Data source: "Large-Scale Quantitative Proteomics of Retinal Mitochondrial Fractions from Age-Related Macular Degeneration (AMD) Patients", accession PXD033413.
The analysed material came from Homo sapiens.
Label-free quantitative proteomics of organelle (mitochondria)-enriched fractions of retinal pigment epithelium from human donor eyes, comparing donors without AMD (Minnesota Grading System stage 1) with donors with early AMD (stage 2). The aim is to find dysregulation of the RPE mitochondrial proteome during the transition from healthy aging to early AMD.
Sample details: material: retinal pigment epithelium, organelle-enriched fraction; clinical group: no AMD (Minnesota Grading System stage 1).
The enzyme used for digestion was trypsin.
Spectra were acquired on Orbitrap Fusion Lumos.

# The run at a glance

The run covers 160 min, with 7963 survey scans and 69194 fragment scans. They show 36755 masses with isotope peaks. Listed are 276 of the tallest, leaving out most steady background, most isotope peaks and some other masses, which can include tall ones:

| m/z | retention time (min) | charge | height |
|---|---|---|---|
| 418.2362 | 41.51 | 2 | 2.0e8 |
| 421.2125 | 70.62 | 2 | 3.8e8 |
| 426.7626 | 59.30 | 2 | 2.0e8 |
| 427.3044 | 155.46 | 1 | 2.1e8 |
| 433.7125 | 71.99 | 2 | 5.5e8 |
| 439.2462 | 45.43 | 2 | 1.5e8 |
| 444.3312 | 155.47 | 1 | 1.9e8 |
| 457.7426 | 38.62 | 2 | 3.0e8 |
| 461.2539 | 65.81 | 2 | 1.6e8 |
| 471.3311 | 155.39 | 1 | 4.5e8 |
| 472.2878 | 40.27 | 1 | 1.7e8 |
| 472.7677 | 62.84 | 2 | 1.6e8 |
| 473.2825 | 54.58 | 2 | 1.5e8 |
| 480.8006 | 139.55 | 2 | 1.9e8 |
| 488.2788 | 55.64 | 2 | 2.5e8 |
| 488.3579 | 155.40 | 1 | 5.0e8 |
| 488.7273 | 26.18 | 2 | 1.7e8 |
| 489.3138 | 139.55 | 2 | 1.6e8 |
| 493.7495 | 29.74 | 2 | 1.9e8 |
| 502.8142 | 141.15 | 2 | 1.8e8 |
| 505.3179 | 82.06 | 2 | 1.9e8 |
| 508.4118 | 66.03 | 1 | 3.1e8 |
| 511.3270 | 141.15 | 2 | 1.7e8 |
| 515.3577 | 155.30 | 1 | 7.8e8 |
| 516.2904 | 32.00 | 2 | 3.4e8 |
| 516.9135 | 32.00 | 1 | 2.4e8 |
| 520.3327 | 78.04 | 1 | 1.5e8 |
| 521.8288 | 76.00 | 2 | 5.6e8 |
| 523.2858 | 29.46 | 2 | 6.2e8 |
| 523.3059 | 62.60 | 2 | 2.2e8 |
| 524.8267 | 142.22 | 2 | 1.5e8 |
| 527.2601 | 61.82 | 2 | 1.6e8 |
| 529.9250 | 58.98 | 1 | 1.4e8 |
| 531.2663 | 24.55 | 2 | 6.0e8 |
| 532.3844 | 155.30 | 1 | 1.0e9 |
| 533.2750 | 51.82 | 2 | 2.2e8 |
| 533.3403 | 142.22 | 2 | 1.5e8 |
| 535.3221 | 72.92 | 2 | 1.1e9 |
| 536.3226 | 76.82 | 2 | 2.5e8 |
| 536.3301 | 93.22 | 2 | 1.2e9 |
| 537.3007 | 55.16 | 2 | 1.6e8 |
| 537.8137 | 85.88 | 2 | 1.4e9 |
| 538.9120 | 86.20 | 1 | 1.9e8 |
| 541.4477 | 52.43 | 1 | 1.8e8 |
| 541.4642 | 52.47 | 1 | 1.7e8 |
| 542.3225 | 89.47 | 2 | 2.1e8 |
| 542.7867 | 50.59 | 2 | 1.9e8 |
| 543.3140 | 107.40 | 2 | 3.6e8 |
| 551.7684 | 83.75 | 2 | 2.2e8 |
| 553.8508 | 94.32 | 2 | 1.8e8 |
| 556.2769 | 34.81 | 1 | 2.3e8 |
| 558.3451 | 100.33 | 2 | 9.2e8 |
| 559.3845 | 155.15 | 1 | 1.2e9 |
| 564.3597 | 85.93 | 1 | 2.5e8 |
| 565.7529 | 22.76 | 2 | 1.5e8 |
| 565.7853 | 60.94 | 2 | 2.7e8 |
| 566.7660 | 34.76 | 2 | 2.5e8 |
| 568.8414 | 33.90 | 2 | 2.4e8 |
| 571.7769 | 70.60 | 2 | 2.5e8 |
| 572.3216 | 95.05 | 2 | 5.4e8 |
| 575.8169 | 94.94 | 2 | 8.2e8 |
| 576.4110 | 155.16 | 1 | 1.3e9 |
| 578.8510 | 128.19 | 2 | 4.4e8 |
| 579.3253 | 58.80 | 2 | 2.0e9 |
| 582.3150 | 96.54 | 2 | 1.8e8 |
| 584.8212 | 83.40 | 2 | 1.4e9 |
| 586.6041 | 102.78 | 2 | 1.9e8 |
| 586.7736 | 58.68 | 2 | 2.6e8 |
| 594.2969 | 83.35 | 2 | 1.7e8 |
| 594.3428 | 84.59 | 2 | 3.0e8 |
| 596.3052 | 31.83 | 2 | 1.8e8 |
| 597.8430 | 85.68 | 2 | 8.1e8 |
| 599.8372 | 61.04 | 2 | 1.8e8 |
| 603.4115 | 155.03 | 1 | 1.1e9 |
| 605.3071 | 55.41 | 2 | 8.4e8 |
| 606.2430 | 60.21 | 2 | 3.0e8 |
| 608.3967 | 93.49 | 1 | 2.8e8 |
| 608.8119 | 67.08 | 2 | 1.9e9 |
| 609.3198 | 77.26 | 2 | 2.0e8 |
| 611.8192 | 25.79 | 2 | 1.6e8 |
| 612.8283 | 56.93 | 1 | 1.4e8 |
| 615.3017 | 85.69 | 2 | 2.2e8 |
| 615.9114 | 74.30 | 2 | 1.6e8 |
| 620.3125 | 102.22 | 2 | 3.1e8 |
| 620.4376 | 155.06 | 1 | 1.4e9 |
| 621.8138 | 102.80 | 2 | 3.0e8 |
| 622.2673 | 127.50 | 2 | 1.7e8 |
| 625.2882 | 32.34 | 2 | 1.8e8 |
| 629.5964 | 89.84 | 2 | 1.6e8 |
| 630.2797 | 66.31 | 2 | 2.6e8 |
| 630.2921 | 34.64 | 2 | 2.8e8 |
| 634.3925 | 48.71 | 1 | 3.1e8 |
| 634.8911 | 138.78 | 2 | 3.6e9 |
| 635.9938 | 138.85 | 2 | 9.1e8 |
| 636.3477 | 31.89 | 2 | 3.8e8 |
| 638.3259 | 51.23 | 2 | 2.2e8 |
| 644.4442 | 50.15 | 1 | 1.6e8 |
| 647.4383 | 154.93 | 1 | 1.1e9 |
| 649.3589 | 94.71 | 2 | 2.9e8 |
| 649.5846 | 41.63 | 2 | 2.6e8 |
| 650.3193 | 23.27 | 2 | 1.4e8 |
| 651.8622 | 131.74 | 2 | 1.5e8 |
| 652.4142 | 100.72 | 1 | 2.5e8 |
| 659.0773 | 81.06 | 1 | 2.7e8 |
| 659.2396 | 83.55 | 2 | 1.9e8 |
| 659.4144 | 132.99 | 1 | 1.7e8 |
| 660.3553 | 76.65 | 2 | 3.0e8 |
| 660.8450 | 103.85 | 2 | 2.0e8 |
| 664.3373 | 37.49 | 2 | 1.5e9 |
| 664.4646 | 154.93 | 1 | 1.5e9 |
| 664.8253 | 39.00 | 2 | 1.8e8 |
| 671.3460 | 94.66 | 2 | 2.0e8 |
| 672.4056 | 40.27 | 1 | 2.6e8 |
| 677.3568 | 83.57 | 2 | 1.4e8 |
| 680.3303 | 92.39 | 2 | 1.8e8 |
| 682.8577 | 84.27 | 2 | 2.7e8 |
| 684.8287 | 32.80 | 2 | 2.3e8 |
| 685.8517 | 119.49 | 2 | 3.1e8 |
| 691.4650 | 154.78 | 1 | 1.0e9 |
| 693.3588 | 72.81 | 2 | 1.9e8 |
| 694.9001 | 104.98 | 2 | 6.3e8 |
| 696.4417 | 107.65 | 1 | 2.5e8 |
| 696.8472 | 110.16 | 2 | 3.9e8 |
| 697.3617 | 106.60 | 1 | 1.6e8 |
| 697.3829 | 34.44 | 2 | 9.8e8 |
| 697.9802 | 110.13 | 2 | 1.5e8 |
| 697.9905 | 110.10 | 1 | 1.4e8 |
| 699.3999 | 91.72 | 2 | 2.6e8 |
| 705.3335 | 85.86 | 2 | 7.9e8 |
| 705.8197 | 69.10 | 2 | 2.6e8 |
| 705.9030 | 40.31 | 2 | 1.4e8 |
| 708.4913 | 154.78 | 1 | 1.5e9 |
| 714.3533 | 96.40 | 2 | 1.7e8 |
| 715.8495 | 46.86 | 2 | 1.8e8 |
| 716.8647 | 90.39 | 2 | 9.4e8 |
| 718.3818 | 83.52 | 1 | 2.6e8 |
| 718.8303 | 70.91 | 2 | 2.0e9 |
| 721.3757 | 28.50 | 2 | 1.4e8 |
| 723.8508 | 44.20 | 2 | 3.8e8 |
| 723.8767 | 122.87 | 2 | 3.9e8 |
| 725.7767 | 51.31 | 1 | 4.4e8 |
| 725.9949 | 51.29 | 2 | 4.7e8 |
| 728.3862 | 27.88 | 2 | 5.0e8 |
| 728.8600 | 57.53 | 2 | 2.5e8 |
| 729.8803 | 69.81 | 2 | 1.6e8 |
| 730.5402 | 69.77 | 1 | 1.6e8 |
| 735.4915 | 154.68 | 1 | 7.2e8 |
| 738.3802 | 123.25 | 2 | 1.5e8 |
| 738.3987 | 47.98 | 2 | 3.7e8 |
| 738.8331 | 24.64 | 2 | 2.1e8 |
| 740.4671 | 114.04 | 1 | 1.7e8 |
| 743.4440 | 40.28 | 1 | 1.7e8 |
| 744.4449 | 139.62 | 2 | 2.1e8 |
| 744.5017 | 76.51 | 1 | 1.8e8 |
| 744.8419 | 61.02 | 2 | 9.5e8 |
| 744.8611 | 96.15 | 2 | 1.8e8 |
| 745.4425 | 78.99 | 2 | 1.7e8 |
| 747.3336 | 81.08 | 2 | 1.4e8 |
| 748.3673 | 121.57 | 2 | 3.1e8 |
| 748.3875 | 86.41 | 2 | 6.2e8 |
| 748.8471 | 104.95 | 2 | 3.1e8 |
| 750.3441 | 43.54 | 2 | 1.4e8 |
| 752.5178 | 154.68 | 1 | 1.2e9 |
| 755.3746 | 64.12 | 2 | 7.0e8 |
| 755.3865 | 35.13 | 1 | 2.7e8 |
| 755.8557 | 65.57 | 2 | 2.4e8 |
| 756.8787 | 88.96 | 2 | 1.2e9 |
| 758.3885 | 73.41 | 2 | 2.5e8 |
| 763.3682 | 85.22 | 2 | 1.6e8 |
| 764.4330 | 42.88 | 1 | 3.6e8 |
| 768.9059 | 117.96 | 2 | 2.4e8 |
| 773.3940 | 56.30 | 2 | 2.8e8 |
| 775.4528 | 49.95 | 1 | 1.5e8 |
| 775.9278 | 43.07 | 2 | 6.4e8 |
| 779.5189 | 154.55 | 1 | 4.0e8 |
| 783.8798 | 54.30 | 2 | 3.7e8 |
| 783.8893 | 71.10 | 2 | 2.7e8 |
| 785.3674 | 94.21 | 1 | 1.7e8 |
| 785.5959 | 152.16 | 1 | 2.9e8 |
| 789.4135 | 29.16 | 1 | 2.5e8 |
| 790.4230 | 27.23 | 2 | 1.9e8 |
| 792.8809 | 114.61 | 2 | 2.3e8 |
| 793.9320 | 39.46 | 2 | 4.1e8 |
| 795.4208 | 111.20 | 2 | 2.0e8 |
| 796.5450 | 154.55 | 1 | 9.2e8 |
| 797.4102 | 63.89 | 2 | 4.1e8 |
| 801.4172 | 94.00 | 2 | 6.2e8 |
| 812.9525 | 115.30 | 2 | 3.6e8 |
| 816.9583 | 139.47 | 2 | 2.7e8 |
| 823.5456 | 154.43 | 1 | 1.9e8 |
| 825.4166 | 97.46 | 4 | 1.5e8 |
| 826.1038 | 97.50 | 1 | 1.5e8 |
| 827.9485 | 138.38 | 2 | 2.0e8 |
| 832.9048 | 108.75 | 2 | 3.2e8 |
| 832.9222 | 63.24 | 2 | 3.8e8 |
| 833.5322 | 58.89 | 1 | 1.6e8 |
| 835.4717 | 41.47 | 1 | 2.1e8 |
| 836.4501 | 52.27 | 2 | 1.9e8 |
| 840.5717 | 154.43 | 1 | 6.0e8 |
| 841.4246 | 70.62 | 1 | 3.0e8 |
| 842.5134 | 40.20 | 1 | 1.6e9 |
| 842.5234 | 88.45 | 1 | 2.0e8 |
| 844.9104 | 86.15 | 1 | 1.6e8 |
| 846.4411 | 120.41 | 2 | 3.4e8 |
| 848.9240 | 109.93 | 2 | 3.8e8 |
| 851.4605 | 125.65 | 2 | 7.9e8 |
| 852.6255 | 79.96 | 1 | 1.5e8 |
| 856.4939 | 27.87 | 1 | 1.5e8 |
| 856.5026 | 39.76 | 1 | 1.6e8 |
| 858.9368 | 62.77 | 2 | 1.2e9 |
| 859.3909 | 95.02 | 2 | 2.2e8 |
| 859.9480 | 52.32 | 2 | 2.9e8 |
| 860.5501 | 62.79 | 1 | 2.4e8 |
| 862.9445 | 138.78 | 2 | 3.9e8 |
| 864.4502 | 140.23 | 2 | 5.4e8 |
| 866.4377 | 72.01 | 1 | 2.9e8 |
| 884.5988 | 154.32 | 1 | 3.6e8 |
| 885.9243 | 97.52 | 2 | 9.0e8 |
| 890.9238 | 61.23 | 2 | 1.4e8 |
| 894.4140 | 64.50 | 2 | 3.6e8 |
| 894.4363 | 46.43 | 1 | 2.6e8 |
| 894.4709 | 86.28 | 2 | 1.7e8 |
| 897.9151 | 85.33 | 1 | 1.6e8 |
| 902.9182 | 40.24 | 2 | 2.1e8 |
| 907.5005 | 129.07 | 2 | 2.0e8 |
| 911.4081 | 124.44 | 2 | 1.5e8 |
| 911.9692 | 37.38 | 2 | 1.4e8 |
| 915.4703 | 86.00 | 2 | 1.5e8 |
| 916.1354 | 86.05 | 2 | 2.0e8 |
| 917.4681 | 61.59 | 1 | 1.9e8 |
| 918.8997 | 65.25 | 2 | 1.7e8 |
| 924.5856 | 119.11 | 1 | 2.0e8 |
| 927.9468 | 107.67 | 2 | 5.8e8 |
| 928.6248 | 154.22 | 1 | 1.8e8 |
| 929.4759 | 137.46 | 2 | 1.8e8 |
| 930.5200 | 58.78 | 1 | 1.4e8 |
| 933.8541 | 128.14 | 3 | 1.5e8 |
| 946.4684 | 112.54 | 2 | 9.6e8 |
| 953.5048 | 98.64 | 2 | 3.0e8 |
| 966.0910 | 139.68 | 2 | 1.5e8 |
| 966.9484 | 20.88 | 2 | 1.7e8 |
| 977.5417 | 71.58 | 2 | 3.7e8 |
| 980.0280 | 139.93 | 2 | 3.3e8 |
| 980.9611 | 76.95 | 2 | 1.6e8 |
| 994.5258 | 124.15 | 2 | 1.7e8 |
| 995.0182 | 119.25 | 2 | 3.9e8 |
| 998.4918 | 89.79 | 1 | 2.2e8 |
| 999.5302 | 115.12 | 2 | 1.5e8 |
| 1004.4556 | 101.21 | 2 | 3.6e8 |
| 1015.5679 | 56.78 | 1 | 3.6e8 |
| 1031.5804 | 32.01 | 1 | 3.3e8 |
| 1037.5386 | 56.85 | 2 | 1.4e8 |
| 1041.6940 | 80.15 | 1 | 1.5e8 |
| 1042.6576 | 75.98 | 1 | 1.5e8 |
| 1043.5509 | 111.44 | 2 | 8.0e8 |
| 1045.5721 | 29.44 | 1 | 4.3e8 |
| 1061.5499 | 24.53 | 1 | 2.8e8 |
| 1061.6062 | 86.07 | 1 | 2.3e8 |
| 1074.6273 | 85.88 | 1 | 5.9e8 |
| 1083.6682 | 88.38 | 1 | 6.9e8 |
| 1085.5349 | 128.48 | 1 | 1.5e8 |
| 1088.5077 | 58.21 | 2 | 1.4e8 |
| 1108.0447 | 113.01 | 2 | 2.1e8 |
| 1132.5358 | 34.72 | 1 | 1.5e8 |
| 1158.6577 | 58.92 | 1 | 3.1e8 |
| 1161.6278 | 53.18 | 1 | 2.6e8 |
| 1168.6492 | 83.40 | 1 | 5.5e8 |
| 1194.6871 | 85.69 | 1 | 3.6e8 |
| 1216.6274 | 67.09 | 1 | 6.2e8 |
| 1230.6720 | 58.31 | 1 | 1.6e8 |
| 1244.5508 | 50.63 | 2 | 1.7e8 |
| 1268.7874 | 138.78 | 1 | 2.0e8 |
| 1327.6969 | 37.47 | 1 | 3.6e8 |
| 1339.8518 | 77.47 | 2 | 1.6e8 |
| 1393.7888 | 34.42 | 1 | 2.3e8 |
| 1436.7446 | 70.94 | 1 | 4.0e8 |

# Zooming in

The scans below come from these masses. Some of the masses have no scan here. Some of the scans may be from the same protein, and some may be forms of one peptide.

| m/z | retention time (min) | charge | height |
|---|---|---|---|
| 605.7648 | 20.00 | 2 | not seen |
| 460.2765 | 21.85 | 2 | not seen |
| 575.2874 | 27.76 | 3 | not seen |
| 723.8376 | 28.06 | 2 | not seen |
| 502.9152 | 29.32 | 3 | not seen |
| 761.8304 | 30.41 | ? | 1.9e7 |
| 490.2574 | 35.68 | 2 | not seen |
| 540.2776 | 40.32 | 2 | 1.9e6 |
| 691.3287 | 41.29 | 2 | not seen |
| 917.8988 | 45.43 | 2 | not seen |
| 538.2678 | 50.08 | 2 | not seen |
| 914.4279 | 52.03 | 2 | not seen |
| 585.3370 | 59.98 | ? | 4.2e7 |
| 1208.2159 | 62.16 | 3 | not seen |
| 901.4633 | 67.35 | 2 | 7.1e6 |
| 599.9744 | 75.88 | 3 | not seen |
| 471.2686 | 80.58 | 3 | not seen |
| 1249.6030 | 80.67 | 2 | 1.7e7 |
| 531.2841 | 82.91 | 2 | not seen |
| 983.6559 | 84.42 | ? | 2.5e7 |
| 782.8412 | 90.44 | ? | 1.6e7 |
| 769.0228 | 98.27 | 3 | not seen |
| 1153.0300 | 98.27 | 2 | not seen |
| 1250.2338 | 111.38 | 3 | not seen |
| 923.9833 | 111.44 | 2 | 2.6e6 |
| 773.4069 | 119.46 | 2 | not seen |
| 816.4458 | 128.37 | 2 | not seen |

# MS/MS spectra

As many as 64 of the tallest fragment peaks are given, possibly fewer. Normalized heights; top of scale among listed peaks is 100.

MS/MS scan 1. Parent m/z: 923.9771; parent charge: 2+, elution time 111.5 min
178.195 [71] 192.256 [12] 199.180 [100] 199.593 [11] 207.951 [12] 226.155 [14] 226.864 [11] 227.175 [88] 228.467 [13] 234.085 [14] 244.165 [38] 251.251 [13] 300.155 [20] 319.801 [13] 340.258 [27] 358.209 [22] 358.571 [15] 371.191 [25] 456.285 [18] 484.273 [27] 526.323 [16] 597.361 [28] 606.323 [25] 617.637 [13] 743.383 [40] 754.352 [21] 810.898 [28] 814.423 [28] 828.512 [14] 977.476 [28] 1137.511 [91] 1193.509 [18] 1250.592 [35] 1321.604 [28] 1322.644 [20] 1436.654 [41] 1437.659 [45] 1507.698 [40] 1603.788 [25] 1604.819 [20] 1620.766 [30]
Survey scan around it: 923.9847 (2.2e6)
Proposed sequence: LILADALC[Carbamidomethyl]YAHTFNPK
Estimated confidence: secure
Protein: Cytosol aminopeptidase (LAP3, P28838)
Explained peaks: y2 +PK = 244.17 | y3 +N = 358.21 | y5 +TF = 606.32 | y6 +H = 743.38 | y7 +A = 814.42 | y8 +Y = 977.48 | y9 +C[Carbamidomethyl] = 1137.51 | y10 +L = 1250.59 | y12 +DA = 1436.65 | y13 +A = 1507.70 | y13++ = 754.35 | y14 +L = 1620.77 | y14++ = 810.90 | b2 +LI = 227.18 | b3 +L = 340.26 | b5 +AD = 526.32 | b6 +A = 597.36 | b14 = 1603.79 | y2-H2O = 226.16 | a2 = 199.18 | internal-LAD = 300.16 | internal-LADA = 371.19 | y12 isotope = 1437.66

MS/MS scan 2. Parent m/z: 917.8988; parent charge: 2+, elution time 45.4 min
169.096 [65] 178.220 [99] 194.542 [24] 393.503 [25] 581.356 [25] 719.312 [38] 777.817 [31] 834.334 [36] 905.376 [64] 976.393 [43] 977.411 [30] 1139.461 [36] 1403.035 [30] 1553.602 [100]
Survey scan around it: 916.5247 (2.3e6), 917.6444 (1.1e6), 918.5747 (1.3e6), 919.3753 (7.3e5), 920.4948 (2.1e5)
Proposed sequence: APLPSDDYAADESC[Carbamidomethyl]APR
Estimated confidence: probable
Protein: KICSTOR complex protein SZT2 (SZT2, Q5T011)
Explained peaks: y6 = 719.31 | y7 +D = 834.33 | y8 +A = 905.38 | y9 +A = 976.39 | y10 +Y = 1139.46 | y14 = 1553.60 | b2 +AP = 169.10

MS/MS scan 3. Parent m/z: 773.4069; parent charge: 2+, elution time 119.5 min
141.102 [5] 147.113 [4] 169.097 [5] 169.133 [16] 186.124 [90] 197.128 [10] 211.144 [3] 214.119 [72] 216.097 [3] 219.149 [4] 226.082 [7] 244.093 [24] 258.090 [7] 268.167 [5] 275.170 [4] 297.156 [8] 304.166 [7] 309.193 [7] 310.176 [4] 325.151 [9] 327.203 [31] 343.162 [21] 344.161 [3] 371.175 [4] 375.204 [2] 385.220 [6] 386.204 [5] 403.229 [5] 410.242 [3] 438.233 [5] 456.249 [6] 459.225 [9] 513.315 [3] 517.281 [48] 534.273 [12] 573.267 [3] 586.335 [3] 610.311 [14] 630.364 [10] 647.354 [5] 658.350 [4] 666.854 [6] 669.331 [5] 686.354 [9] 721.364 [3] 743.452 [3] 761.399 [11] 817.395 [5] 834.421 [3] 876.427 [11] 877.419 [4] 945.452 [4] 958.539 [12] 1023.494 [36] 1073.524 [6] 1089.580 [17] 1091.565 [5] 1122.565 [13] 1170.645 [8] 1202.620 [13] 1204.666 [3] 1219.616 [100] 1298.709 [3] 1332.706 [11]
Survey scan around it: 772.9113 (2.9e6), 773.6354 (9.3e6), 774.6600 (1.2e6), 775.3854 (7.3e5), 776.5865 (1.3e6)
Proposed sequence: NVLPVFDNLMQQK
Estimated confidence: secure
Protein: Cathepsin D (CTSD, P07339)
Explained peaks: y1 +K = 147.11 | y2 +Q = 275.17 | y3 +Q = 403.23 | y4 +M = 534.27 | y5 +L = 647.35 | y6 +N = 761.40 | y7 +D = 876.43 | y8 +F = 1023.49 | y9 +V = 1122.57 | y10 +P = 1219.62 | y10++ = 610.31 | y11 +L = 1332.71 | y11++ = 666.85 | b2 +NV = 214.12 | b3 +L = 327.20 | y3-H2O = 385.22 | y3-NH3 = 386.20 | b3-H2O = 309.19 | b3-NH3 = 310.18 | a2 = 186.12 | internal-PV-CO = 169.13 | internal-PV = 197.13 | internal-LP = 211.14 | internal-DNL = 343.16 | internal-PVFD = 459.23 | internal-PVFDN = 573.27 | internal-PVFDNL = 686.35

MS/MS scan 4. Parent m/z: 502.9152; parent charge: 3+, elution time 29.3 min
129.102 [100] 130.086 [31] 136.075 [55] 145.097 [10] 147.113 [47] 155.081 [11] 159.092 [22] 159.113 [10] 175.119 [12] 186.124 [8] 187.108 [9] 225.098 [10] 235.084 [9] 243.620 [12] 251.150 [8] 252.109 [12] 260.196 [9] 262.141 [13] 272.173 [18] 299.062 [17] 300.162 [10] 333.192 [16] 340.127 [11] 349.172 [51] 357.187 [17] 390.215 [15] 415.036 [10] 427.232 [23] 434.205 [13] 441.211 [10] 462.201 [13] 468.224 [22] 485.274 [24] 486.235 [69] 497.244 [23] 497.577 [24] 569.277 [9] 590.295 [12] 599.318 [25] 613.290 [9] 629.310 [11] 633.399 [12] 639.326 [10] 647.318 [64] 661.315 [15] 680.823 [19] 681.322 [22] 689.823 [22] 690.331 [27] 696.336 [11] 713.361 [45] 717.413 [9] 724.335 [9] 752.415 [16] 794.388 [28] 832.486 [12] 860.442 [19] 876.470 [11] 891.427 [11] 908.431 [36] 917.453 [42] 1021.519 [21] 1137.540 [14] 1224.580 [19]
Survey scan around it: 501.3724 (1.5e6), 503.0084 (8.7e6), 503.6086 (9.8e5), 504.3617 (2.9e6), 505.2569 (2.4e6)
Proposed sequence: KGPSGYGFNLHSDK
Estimated confidence: secure
Protein: Na(+)/H(+) exchange regulatory cofactor NHE-RF1 (NHERF1, O14745)
Explained peaks: y1 +K = 147.11 | y2 +D = 262.14 | y3 +S = 349.17 | y4 +H = 486.24 | y4++ = 243.62 | y5 +L = 599.32 | y5++ = 300.16 | y6 +N = 713.36 | y6++ = 357.19 | y8 +GF = 917.45 | y10 +GY = 1137.54 | y10++ = 569.28 | y11 +S = 1224.58 | y12++ +P = 661.32 | y12+++ = 441.21 | y13++ +G = 689.82 | b2 +KG = 186.12 | b5 +PSG = 427.23 | b6 +Y = 590.30 | b7 +G = 647.32 | b8 +F = 794.39 | b9 +N = 908.43 | b10 +L = 1021.52 | b13++ +HSD = 680.82 | y1-H2O = 129.10 | y1-NH3 = 130.09 | y4-H2O = 468.22 | y6-NH3 = 696.34 | b7-H2O = 629.31 | prec-NH3+++ = 497.24 | internal-GP = 155.08 | internal-HS = 225.10 | internal-LH = 251.15 | internal-HSD = 340.13 | internal-PSGYG = 462.20 | imm. Y = 136.08 | prec-NH3+++ isotope = 497.58 | b13++ isotope = 681.32

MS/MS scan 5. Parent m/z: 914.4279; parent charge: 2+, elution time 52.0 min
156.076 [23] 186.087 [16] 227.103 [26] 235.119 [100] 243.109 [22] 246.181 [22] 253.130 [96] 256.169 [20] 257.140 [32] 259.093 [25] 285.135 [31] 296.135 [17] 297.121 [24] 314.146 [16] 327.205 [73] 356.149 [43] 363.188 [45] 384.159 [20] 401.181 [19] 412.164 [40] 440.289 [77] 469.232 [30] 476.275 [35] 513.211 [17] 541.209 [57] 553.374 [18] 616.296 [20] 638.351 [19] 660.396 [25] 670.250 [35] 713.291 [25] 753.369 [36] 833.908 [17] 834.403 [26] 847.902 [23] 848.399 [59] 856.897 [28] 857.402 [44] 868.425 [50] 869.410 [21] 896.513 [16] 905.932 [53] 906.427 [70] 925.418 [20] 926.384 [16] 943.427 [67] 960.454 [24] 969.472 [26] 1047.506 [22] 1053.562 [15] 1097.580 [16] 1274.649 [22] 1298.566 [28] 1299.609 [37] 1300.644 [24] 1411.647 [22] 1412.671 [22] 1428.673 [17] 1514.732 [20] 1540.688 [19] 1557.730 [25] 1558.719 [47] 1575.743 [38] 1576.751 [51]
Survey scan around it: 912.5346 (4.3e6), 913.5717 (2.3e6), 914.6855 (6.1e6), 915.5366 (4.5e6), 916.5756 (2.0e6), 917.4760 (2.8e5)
Proposed sequence: QGGASQSDKTPEELFHP
Estimated confidence: secure
Protein: Solute carrier family 2, facilitated glucose transporter member 1 (SLC2A1, P11166)
Explained peaks: y2 +HP = 253.13 | y7 = 868.43 | y8 +T = 969.47 | y9 +K = 1097.58 | y11 +SD = 1299.61 | y13 +SQ = 1514.73 | b2 +QG = 186.09 | b3 +G = 243.11 | b4 +A = 314.15 | b5 +S = 401.18 | b10 = 960.45 | b14 = 1428.67 | b15 +F = 1575.74 | b16++ +H = 856.90 | y2-H2O = 235.12 | y6-H2O = 753.37 | b4-H2O = 296.14 | b4-NH3 = 297.12 | b5-NH3 = 384.16 | b8-H2O = 713.29 | b10-NH3 = 943.43 | b13-NH3 = 1298.57 | b14-NH3 = 1411.65 | b15-H2O = 1557.73 | b15-NH3 = 1558.72 | b16-H2O++ = 847.90 | b16-NH3++ = 848.40 | prec-NH3++ = 905.93 | internal-PE = 227.10 | internal-FH-CO = 257.14 | internal-EE = 259.09 | internal-FH = 285.14 | internal-KTP = 327.21 | internal-PEE = 356.15 | internal-PEEL = 469.23 | b16++ isotope = 857.40 | prec-NH3++ isotope = 906.43 | b15 isotope = 1576.75

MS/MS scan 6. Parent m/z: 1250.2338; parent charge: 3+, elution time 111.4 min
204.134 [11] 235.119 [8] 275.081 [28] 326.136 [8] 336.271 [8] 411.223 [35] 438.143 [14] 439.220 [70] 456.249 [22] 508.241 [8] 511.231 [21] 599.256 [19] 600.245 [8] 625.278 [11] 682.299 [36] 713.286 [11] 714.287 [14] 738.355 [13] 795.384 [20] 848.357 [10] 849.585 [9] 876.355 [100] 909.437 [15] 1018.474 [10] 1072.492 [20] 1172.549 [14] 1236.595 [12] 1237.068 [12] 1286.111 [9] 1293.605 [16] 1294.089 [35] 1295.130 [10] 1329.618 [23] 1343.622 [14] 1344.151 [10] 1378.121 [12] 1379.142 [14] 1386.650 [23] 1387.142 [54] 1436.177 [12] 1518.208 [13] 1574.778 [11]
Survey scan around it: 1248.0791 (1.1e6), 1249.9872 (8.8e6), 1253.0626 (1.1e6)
Proposed sequence: no peptide assigned

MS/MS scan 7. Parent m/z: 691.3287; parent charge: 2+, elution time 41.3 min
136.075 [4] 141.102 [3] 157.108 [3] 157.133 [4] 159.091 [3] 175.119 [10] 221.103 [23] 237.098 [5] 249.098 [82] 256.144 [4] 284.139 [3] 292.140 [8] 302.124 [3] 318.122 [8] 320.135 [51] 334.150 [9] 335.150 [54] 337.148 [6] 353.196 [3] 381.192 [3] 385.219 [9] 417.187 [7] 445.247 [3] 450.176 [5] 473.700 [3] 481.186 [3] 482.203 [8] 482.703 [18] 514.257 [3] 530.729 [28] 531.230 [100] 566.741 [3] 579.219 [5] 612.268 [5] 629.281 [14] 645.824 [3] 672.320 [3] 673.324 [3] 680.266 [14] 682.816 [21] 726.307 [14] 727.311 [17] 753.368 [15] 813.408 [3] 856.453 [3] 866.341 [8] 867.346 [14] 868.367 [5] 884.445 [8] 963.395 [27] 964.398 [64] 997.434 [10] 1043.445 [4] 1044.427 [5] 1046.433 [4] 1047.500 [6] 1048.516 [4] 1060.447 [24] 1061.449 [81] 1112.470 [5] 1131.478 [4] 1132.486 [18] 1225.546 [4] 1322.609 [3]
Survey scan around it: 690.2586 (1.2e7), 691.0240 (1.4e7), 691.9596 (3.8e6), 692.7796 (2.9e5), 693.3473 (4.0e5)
Proposed sequence: RLDEDLAAYC[Carbamidomethyl]R
Estimated confidence: secure
Protein: 2',3'-cyclic-nucleotide 3'-phosphodiesterase (CNP, P09543)
Explained peaks: y1 +R = 175.12 | y2 +C[Carbamidomethyl] = 335.15 | y6 = 753.37 | y8 +ED = 997.43 | y9 +D = 1112.47 | y10 +L = 1225.55 | b3 +RLD = 385.22 | b4 +E = 514.26 | b5 +D = 629.28 | b7 +LA = 813.41 | b8 +A = 884.45 | b9 +Y = 1047.50 | y1-H2O = 157.11 | y2-NH3 = 318.12 | y3-NH3 = 481.19 | b5-NH3 = 612.27 | a8 = 856.45 | prec-NH3++ = 682.82 | imm. Y = 136.08

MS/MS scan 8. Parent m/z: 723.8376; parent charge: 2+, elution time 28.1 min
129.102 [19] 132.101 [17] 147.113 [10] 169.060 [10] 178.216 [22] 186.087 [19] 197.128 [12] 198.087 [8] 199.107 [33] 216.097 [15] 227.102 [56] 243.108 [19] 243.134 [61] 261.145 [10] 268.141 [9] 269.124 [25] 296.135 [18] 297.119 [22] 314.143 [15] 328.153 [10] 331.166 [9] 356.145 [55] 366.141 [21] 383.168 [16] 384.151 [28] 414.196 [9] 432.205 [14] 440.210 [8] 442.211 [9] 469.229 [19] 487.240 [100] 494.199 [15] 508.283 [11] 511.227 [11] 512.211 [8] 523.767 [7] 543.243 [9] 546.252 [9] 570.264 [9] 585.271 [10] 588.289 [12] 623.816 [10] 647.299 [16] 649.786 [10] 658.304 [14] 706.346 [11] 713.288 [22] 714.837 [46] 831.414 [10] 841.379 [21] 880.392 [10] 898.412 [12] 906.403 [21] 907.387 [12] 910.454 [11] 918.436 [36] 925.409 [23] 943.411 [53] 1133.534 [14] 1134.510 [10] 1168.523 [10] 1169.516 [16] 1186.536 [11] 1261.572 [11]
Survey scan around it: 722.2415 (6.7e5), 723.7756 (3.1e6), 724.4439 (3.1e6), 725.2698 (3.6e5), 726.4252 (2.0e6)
Relative to scan 5, this peptide measures about 381.18 Da lighter. The peaks in common include scan 5's b2, b3 and b4. Moved by the same mass: that scan's y7 to 487.24 (y4 here), y8 to 588.29 (y5 here), y11 to 918.44 (y8 here), y13 to 1133.53 (y10 here).
Proposed sequence: QGGASQSDKTPEEL
Estimated confidence: secure
Protein: Solute carrier family 2, facilitated glucose transporter member 1 (SLC2A1, P11166)
Explained peaks: y1 +L = 132.10 | y2 +E = 261.15 | y4 +PE = 487.24 | y5 +T = 588.29 | y7 +DK = 831.41 | y8 +S = 918.44 | y10 +SQ = 1133.53 | y12 +GA = 1261.57 | b2 +QG = 186.09 | b3 +G = 243.11 | b4 +A = 314.14 | b12 = 1186.54 | b13++ +E = 658.30 | y2-H2O = 243.13 | y4-H2O = 469.23 | b2-NH3 = 169.06 | b4-H2O = 296.14 | b4-NH3 = 297.12 | b5-H2O = 383.17 | b5-NH3 = 384.15 | b6-H2O = 511.23 | b6-NH3 = 512.21 | b8-H2O = 713.29 | b9-H2O = 841.38 | b10-NH3 = 943.41 | b12-H2O = 1168.52 | b12-NH3 = 1169.52 | b13-NH3++ = 649.79 | prec-H2O++ = 714.84 | internal-SQ-H2O = 198.09 | internal-TP = 199.11 | internal-SQ = 216.10 | internal-PE = 227.10 | internal-TPE = 328.15 | internal-PEE = 356.15

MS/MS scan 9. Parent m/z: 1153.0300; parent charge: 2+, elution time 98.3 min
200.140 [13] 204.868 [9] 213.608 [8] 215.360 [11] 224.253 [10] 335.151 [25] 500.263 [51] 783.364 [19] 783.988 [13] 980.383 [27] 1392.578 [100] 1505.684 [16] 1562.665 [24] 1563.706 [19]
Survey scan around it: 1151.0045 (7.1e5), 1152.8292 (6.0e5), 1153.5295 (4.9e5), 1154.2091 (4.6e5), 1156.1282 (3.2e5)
Proposed sequence: NLMAEALGIPVTDHTYEDC[Carbamidomethyl]R
Estimated confidence: probable
Protein: Lysophosphatidylcholine acyltransferase 2 (LPCAT2, Q7L5N7)
Explained peaks: y2 +C[Carbamidomethyl]R = 335.15 | y7 = 980.38 | y11 = 1392.58 | y12 +I = 1505.68 | y13 +G = 1562.67 | b8-NH3 = 783.36 | a2 = 200.14

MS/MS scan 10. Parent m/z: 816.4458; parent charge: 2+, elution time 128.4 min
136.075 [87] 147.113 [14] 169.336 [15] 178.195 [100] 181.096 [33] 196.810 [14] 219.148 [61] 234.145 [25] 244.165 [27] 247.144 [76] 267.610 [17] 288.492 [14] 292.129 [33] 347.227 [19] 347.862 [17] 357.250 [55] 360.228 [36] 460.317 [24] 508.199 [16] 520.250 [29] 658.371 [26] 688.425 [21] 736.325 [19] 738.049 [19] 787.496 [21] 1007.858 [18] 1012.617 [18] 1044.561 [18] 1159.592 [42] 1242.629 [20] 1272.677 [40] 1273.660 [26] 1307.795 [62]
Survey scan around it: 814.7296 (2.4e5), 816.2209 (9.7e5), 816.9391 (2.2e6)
Proposed sequence: VFLLDGTEVSVDLPK
Estimated confidence: secure
Protein: Band 4.1-like protein 4B (EPB41L4B, Q9H329)
Explained peaks: y1 +K = 147.11 | y2 +P = 244.17 | y3 +L = 357.25 | y6 +SVD = 658.37 | y10 = 1044.56 | y11 +D = 1159.59 | y12 +L = 1272.68 | b2 +VF = 247.14 | b3 +L = 360.23 | a2 = 219.15
Probably mixed in: LSTANDEIVEVLLSK, 2+, precursor 815.95. Ions: y2 = 234.15 | y3 = 347.23 | y4 = 460.32 | y6 = 688.43 | y7 = 787.50

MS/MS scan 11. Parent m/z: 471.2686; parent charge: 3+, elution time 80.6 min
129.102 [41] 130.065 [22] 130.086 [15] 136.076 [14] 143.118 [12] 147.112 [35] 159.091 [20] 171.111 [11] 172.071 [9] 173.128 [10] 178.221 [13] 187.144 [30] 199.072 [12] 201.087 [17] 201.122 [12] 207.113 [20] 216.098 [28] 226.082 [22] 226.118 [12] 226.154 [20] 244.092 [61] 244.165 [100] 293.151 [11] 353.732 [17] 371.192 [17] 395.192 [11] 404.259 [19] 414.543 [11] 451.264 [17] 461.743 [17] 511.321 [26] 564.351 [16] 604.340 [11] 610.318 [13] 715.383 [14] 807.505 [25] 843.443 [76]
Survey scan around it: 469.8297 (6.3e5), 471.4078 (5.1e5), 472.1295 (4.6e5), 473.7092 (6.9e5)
Proposed sequence: NEFTITHVLIPK
Estimated confidence: secure
Protein: STAM-binding protein (STAMBP, O95630)
Explained peaks: y1 +K = 147.11 | y2 +P = 244.17 | y6++ = 353.73 | y7 +T = 807.51 | y7++ = 404.26 | y9++ +TI = 511.32 | b2 +NE = 244.09 | y1-H2O = 129.10 | y1-NH3 = 130.09 | y2-H2O = 226.15 | b2-H2O = 226.08 | a2 = 216.10 | internal-ITHV = 451.26

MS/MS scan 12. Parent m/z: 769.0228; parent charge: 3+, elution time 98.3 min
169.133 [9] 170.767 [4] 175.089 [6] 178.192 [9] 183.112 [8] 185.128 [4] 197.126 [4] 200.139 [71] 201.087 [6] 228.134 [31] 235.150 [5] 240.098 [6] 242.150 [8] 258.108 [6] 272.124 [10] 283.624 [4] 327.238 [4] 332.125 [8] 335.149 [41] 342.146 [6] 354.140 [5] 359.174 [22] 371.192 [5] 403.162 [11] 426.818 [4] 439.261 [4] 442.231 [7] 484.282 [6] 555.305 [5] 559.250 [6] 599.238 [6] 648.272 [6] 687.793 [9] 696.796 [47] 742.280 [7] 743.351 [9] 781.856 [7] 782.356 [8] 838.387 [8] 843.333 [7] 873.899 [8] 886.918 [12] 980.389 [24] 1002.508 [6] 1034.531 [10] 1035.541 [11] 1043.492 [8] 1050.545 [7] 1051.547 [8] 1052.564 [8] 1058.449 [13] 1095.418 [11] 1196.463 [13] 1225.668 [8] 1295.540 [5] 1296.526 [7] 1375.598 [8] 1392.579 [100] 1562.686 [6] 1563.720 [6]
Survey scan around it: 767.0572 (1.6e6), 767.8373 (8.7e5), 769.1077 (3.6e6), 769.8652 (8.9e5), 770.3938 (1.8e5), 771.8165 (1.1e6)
The same neutral mass as scan 9, at another charge and at about the same time. The peaks in common include scan 9's y2, y7, y11 and y13.
Proposed sequence: NLMAEALGIPVTDHTYEDC[Carbamidomethyl]R
Estimated confidence: secure
Protein: Lysophosphatidylcholine acyltransferase 2 (LPCAT2, Q7L5N7)
Explained peaks: y2 +C[Carbamidomethyl]R = 335.15 | y5 +YED = 742.28 | y6 +T = 843.33 | y7 +H = 980.39 | y8 +D = 1095.42 | y9 +T = 1196.46 | y10 +V = 1295.54 | y10++ = 648.27 | y11 +P = 1392.58 | y11++ = 696.80 | y13 +GI = 1562.69 | y13++ = 781.86 | y14++ +L = 838.39 | y15++ +A = 873.90 | b2 +NL = 228.13 | b3 +M = 359.17 | b5 +AE = 559.25 | y11-H2O++ = 687.79 | b3-NH3 = 342.15 | a2 = 200.14 | internal-PV-CO = 169.13 | internal-AL = 185.13 | internal-PV = 197.13 | internal-AE = 201.09 | internal-ALG = 242.15 | internal-AEA = 272.12 | internal-MAE = 332.13 | internal-TDH = 354.14 | internal-EALG = 371.19 | internal-MAEA = 403.16 | y13++ isotope = 782.36

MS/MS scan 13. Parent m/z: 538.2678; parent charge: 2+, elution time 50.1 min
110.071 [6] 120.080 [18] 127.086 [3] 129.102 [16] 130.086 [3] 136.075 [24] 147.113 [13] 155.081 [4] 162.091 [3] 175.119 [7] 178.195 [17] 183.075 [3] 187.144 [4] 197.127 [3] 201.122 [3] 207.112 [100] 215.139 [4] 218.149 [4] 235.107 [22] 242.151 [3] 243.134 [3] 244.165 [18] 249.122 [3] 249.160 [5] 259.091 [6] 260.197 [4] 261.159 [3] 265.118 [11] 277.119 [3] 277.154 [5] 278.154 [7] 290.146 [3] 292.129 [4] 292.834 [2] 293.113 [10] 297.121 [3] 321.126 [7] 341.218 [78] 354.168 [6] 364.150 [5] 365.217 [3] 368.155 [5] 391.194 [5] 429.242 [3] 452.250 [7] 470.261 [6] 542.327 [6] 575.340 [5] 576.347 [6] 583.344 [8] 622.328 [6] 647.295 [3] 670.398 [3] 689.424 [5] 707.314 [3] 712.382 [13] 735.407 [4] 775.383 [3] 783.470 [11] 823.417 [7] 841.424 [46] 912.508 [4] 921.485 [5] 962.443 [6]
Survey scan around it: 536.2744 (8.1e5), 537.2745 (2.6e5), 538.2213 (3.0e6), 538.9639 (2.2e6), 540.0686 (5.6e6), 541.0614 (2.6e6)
Proposed sequence: SFEELEPPK
Estimated confidence: secure
Protein: Phosphorylase b kinase regulatory subunit beta (PHKB, Q93100)
Explained peaks: y1 +K = 147.11 | y2 +P = 244.17 | y3 +P = 341.22 | y4 +E = 470.26 | y5 +L = 583.34 | y6 +E = 712.38 | y7 +E = 841.42 | b2 +SF = 235.11 | b3 +E = 364.15 | y1-H2O = 129.10 | y1-NH3 = 130.09 | y4-H2O = 452.25 | y7-H2O = 823.42 | a2 = 207.11 | internal-EL-CO = 215.14 | internal-EL = 243.13 | internal-FE-CO = 249.12 | internal-EE = 259.09 | internal-FE = 277.12 | imm. F = 120.08

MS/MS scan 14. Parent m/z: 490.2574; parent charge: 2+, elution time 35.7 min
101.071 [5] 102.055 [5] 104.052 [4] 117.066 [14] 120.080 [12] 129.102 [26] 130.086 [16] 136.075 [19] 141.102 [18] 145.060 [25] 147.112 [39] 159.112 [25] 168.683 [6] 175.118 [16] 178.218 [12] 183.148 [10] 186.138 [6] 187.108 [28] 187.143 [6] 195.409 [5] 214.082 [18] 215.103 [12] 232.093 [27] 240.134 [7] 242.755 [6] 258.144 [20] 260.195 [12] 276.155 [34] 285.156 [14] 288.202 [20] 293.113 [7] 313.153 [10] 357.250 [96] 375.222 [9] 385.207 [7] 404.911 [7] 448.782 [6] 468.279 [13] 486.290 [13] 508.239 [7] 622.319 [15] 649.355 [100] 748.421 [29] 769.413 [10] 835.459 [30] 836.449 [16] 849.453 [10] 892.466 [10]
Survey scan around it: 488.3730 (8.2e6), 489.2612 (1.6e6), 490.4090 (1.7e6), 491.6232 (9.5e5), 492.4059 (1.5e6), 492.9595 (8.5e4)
Proposed sequence: SGSVYEPLK
Estimated confidence: secure
Protein: Phosphorylase b kinase regulatory subunit beta (PHKB, Q93100)
Explained peaks: y1 +K = 147.11 | y2 +L = 260.20 | y3 +P = 357.25 | y4 +E = 486.29 | y5 +Y = 649.36 | y6 +V = 748.42 | y7 +S = 835.46 | y8 +G = 892.47 | b2 +SG = 145.06 | b3 +S = 232.09 | y1-H2O = 129.10 | y1-NH3 = 130.09 | y4-H2O = 468.28 | b3-H2O = 214.08 | b4-H2O = 313.15 | a2 = 117.07 | internal-SV-CO = 159.11 | internal-SV = 187.11 | internal-YE = 293.11 | imm. E = 102.06 | imm. Y = 136.08

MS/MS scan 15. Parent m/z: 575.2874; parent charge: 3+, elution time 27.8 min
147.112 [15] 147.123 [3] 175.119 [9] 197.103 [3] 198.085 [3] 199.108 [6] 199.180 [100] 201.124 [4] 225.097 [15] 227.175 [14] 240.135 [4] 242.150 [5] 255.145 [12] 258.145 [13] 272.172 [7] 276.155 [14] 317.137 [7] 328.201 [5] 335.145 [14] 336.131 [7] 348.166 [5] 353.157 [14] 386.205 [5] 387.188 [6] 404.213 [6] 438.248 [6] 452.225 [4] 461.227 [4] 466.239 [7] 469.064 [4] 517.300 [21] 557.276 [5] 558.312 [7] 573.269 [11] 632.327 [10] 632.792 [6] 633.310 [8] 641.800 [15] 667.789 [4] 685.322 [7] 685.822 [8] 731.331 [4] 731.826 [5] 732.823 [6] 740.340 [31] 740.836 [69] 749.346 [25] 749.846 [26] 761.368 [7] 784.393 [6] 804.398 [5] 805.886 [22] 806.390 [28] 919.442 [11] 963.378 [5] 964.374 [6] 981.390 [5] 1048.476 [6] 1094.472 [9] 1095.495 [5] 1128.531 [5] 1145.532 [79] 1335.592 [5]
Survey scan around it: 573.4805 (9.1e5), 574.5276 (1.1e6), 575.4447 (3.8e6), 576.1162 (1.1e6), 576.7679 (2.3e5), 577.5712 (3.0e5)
Proposed sequence: LIQSHPESAEDLQEK
Estimated confidence: secure
Protein: Spectrin alpha chain, non-erythrocytic 1 (SPTAN1, Q13813)
Explained peaks: y1 +K = 147.11 | y2 +E = 276.16 | y3 +Q = 404.21 | y4 +L = 517.30 | y5 +D = 632.33 | y6 +E = 761.37 | y8 +SA = 919.44 | y9 +E = 1048.48 | y10 +P = 1145.53 | y10++ = 573.27 | y11++ +H = 641.80 | y12++ +S = 685.32 | y13++ +Q = 749.35 | y14++ +I = 805.89 | b2 +LI = 227.18 | y2-H2O = 258.15 | y3-H2O = 386.21 | y3-NH3 = 387.19 | y11-H2O++ = 632.79 | y13-H2O++ = 740.34 | y13-NH3++ = 740.84 | a2 = 199.18 | internal-SH-CO = 197.10 | internal-SH = 225.10 | internal-IQ = 242.15 | internal-QSH-H2O = 335.15 | internal-QSH = 353.16 | internal-IQSH = 466.24 | y12++ isotope = 685.82 | y13++ isotope = 749.85 | y14++ isotope = 806.39

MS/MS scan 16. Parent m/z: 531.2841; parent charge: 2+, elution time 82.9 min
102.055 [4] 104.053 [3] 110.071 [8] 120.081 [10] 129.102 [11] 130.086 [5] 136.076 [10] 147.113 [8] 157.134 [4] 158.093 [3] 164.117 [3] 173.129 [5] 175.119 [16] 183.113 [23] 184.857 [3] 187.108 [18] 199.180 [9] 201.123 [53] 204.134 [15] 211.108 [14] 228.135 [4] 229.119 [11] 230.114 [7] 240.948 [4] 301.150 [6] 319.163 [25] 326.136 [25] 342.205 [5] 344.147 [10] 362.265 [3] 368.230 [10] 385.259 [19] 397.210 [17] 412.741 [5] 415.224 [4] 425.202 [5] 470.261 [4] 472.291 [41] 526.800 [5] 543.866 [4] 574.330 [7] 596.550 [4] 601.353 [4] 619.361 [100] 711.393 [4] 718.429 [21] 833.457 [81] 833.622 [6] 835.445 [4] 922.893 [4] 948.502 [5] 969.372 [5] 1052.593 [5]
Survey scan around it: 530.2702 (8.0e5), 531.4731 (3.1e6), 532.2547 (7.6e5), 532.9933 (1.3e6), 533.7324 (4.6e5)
Proposed sequence: EVDVFSPLR
Estimated confidence: secure
Protein: Metal transporter CNNM3 (CNNM3, Q8NE01)
Explained peaks: y1 +R = 175.12 | y3 +PL = 385.26 | y4 +S = 472.29 | y5 +F = 619.36 | y6 +V = 718.43 | y7 +D = 833.46 | b2 +EV = 229.12 | b3 +D = 344.15 | y1-NH3 = 158.09 | y3-NH3 = 368.23 | y4-NH3++ = 228.14 | y5-H2O = 601.35 | b2-H2O = 211.11 | b3-H2O = 326.14 | b4-H2O = 425.20 | a1 = 102.06 | a2 = 201.12 | imm. F = 120.08

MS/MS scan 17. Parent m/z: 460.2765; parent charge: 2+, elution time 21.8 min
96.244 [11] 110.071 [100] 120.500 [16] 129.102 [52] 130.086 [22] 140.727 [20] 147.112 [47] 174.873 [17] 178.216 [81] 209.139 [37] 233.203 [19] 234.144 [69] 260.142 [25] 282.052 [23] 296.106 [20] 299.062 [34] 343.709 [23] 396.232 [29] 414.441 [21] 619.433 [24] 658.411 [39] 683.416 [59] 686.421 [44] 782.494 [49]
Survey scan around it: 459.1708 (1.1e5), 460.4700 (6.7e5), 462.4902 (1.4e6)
Proposed sequence: HVRPPVSK
Estimated confidence: secure
Protein: ATP-dependent 6-phosphofructokinase, muscle type (PFKM, P08237)
Explained peaks: y1 +K = 147.11 | y2 +S = 234.14 | y6 = 683.42 | y7 +V = 782.49 | b6 = 686.42 | b6++ = 343.71 | y1-H2O = 129.10 | y1-NH3 = 130.09 | a2 = 209.14 | a6 = 658.41 | imm. H = 110.07

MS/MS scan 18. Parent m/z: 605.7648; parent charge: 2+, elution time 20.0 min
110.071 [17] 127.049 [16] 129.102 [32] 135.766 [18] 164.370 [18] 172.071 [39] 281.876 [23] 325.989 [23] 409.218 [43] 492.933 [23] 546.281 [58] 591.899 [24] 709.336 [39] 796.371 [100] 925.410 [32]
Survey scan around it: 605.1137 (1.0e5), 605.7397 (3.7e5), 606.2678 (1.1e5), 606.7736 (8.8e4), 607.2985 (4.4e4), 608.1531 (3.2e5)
Proposed sequence: GNNESYHYAR
Estimated confidence: secure
Protein: 1,4-alpha-glucan-branching enzyme (GBE1, Q04446)
Explained peaks: y3 +YAR = 409.22 | y4 +H = 546.28 | y5 +Y = 709.34 | y6 +S = 796.37 | y7 +E = 925.41 | b2 +GN = 172.07 | imm. H = 110.07

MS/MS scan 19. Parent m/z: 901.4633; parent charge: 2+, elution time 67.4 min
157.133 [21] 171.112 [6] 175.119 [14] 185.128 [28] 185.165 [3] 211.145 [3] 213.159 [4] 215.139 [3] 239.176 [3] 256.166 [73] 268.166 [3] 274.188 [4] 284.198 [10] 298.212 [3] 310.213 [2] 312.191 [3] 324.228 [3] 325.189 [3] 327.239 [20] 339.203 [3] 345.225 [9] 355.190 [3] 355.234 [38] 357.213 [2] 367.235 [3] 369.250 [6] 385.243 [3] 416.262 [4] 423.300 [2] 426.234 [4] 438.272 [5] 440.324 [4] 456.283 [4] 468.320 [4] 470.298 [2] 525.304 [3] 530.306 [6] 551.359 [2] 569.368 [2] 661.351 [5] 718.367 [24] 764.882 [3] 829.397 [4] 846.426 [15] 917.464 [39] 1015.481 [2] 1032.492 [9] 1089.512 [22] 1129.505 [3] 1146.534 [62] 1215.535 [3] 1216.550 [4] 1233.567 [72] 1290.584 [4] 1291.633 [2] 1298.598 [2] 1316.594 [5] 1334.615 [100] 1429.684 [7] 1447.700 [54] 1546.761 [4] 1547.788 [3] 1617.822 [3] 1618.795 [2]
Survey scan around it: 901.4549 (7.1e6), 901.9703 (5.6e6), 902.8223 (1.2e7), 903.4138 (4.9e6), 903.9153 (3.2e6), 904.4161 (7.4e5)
Proposed sequence: AIAVLTSGGDAQGMNAAVR
Estimated confidence: secure
Protein: ATP-dependent 6-phosphofructokinase, muscle type (PFKM, P08237)
Explained peaks: y1 +R = 175.12 | y2 +V = 274.19 | y3 +A = 345.23 | y4 +A = 416.26 | y5 +N = 530.31 | y6 +M = 661.35 | y7 +G = 718.37 | y8 +Q = 846.43 | y9 +A = 917.46 | y10 +D = 1032.49 | y11 +G = 1089.51 | y12 +G = 1146.53 | y13 +S = 1233.57 | y14 +T = 1334.62 | y15 +L = 1447.70 | y16 +V = 1546.76 | b2 +AI = 185.13 | b3 +A = 256.17 | b4 +V = 355.23 | b5 +L = 468.32 | b6 +T = 569.37 | y8-NH3 = 829.40 | y12-NH3 = 1129.51 | y13-NH3 = 1216.55 | y14-H2O = 1316.59 | y15-H2O = 1429.68 | y16-H2O++ = 764.88 | b6-H2O = 551.36 | a2 = 157.13 | a4 = 327.24 | a5 = 440.32 | internal-AV = 171.11 | internal-VL-CO = 185.17 | internal-VL = 213.16 | internal-LT = 215.14 | internal-IAV = 284.20 | internal-AVLT = 385.24

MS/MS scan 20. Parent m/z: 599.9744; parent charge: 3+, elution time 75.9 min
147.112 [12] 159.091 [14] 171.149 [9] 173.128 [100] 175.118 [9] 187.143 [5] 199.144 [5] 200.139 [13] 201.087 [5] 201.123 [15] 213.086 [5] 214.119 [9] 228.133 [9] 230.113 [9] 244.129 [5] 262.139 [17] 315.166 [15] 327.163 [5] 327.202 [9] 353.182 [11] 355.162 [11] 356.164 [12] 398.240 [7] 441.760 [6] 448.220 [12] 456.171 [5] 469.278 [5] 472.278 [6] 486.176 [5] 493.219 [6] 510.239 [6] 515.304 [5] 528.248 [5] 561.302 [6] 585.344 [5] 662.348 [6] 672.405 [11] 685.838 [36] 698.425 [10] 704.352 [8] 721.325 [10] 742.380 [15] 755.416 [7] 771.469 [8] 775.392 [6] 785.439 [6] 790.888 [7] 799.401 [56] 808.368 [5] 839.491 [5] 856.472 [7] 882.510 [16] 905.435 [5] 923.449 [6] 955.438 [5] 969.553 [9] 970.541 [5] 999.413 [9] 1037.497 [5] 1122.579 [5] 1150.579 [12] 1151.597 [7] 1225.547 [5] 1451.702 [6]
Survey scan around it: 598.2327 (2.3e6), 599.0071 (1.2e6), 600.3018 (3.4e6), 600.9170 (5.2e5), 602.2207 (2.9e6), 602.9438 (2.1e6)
Proposed sequence: SINLPRPDNETLWDK
Estimated confidence: secure
Protein: Phosphorylase b kinase regulatory subunit beta (PHKB, Q93100)
Explained peaks: y1 +K = 147.11 | y2 +D = 262.14 | y3 +W = 448.22 | y4 +L = 561.30 | y5 +T = 662.35 | y7 +NE = 905.44 | y11++ = 685.84 | y12++ +L = 742.38 | y13++ +N = 799.40 | b2 +SI = 201.12 | b3 +N = 315.17 | y2-H2O = 244.13 | y13-NH3++ = 790.89 | a2 = 173.13 | internal-IN-CO = 200.14 | internal-PD = 213.09 | internal-IN = 228.13 | internal-PDNE = 456.17 | imm. W = 159.09

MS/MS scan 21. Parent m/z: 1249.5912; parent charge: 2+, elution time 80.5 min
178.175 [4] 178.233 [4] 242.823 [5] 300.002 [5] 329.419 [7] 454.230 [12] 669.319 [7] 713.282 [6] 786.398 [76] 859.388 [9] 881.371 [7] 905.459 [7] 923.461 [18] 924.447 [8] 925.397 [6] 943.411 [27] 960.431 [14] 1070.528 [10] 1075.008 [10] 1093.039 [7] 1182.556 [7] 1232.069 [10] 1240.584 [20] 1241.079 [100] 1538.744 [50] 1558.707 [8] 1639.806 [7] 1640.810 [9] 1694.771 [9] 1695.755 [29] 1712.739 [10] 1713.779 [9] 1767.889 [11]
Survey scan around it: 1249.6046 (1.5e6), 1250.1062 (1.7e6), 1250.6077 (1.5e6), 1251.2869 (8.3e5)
Against scan 5, this peptide measures about 670.33 Da heavier. Moved by the same mass: scan 5's y2 to 923.46 (y9 here), y7 to 1538.74 (y14 here), y8 to 1639.81 (y15 here), y9 to 1767.89 (y16 here).
Proposed sequence: QGGASQSDKTPEELFHPLGADSQV
Estimated confidence: probable
Protein: Solute carrier family 2, facilitated glucose transporter member 1 (SLC2A1, P11166)
Explained peaks: y8 = 786.40 | y9 +H = 923.46 | y10 +F = 1070.53 | y14 = 1538.74 | y15 +T = 1639.81 | y16 +K = 1767.89 | y20++ = 1093.04 | b9 = 859.39 | b10 +T = 960.43 | y9-H2O = 905.46 | b8-H2O = 713.28 | b10-NH3 = 943.41 | b15-NH3 = 1558.71 | b16-H2O = 1694.77 | b16-NH3 = 1695.76 | b21-NH3++ = 1075.01 | b23-NH3++ = 1182.56 | prec-H2O++ = 1240.58 | prec-NH3++ = 1241.08 | internal-PLGAD = 454.23 | y15 isotope = 1640.81

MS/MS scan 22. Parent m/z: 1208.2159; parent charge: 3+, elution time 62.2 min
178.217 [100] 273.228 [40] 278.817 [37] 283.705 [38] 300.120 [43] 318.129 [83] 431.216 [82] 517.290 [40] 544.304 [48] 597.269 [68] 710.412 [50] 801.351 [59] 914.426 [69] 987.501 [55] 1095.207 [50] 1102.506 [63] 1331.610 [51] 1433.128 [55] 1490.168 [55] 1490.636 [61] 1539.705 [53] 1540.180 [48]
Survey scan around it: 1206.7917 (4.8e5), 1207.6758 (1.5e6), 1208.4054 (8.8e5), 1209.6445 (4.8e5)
Proposed sequence: TSELIVDGQEEKDTDVEEGSEVEDERPAWNSK via the M+2 peak
Estimated confidence: uncertain
Protein: Sodium-dependent neutral amino acid transporter B(0)AT2 (SLC6A15, Q9H2J7), if the peptide is right
Explained peaks: y8 = 987.50 | y9 +D = 1102.51 | b3 +TSE = 318.13 | b4 +L = 431.22 | b5 +I = 544.30 | b3-H2O = 300.12

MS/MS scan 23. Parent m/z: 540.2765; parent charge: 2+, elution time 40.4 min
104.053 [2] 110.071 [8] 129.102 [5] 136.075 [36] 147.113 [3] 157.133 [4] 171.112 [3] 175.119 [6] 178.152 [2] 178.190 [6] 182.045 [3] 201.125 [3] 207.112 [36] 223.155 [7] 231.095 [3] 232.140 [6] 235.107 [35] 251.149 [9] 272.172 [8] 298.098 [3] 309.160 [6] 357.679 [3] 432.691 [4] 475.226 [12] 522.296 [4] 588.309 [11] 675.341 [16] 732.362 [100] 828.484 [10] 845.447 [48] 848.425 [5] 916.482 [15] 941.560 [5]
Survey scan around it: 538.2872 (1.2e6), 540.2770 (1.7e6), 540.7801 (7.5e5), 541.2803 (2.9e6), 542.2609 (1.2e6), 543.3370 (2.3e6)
Proposed sequence: YAIGSLNEGR
Estimated confidence: secure
Protein: Short/branched chain specific acyl-CoA dehydrogenase, mitochondrial (ACADSB, P45954)
Explained peaks: y1 +R = 175.12 | y2 +G = 232.14 | y4 +NE = 475.23 | y5 +L = 588.31 | y6 +S = 675.34 | y7 +G = 732.36 | y8 +I = 845.45 | y9 +A = 916.48 | b2 +YA = 235.11 | y7-H2O++ = 357.68 | a2 = 207.11 | internal-IG = 171.11 | internal-SL = 201.13 | imm. Y = 136.08

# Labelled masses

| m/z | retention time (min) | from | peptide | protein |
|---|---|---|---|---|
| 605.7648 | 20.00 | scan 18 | GNNESYHYAR | GBE1 |
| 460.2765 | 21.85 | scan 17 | HVRPPVSK | PFKM |
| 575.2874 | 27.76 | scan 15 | LIQSHPESAEDLQEK | SPTAN1 |
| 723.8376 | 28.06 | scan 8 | QGGASQSDKTPEEL | SLC2A1 |
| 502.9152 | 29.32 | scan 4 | KGPSGYGFNLHSDK | NHERF1 |
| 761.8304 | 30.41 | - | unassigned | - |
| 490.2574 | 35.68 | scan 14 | SGSVYEPLK | PHKB |
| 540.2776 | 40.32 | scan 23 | YAIGSLNEGR | ACADSB |
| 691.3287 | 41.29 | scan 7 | RLDEDLAAYC[Carbamidomethyl]R | CNP |
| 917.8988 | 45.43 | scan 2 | APLPSDDYAADESC[Carbamidomethyl]APR | SZT2 |
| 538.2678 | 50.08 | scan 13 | SFEELEPPK | PHKB |
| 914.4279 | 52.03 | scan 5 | QGGASQSDKTPEELFHP | SLC2A1 |
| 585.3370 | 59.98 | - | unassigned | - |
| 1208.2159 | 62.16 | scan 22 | TSELIVDGQEEKDTDVEEGSEVEDERPAWNSK via the M+2 peak (uncertain) | SLC6A15, if the peptide is right |
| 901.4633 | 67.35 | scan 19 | AIAVLTSGGDAQGMNAAVR | PFKM |
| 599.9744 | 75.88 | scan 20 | SINLPRPDNETLWDK | PHKB |
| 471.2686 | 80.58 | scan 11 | NEFTITHVLIPK | STAMBP |
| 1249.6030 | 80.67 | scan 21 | QGGASQSDKTPEELFHPLGADSQV | SLC2A1 |
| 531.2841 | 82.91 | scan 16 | EVDVFSPLR | CNNM3 |
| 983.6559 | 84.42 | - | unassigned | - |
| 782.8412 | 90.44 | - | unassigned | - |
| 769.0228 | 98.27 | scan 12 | NLMAEALGIPVTDHTYEDC[Carbamidomethyl]R | LPCAT2 |
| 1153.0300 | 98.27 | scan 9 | NLMAEALGIPVTDHTYEDC[Carbamidomethyl]R | LPCAT2 |
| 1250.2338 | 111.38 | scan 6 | unassigned | - |
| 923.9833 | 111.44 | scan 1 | LILADALC[Carbamidomethyl]YAHTFNPK | LAP3 |
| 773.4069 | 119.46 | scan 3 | NVLPVFDNLMQQK | CTSD |
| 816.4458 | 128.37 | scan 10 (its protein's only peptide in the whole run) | VFLLDGTEVSVDLPK | EPB41L4B (rests on one peptide) |

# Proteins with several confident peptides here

- Scans 5, 8 and 21: 3 peptides of Solute carrier family 2, facilitated glucose transporter member 1 (SLC2A1, P11166). These scans cover residues 469-492 of its 492 residues.
- Scans 13, 14 and 20: 3 peptides of Phosphorylase b kinase regulatory subunit beta (PHKB, Q93100). These scans cover residues 25-48 and 684-692 of its 1093 residues.
- Scans 17 and 19: 2 peptides of ATP-dependent 6-phosphofructokinase, muscle type (PFKM, P08237). These scans cover residues 17-35 and 390-397 of its 780 residues.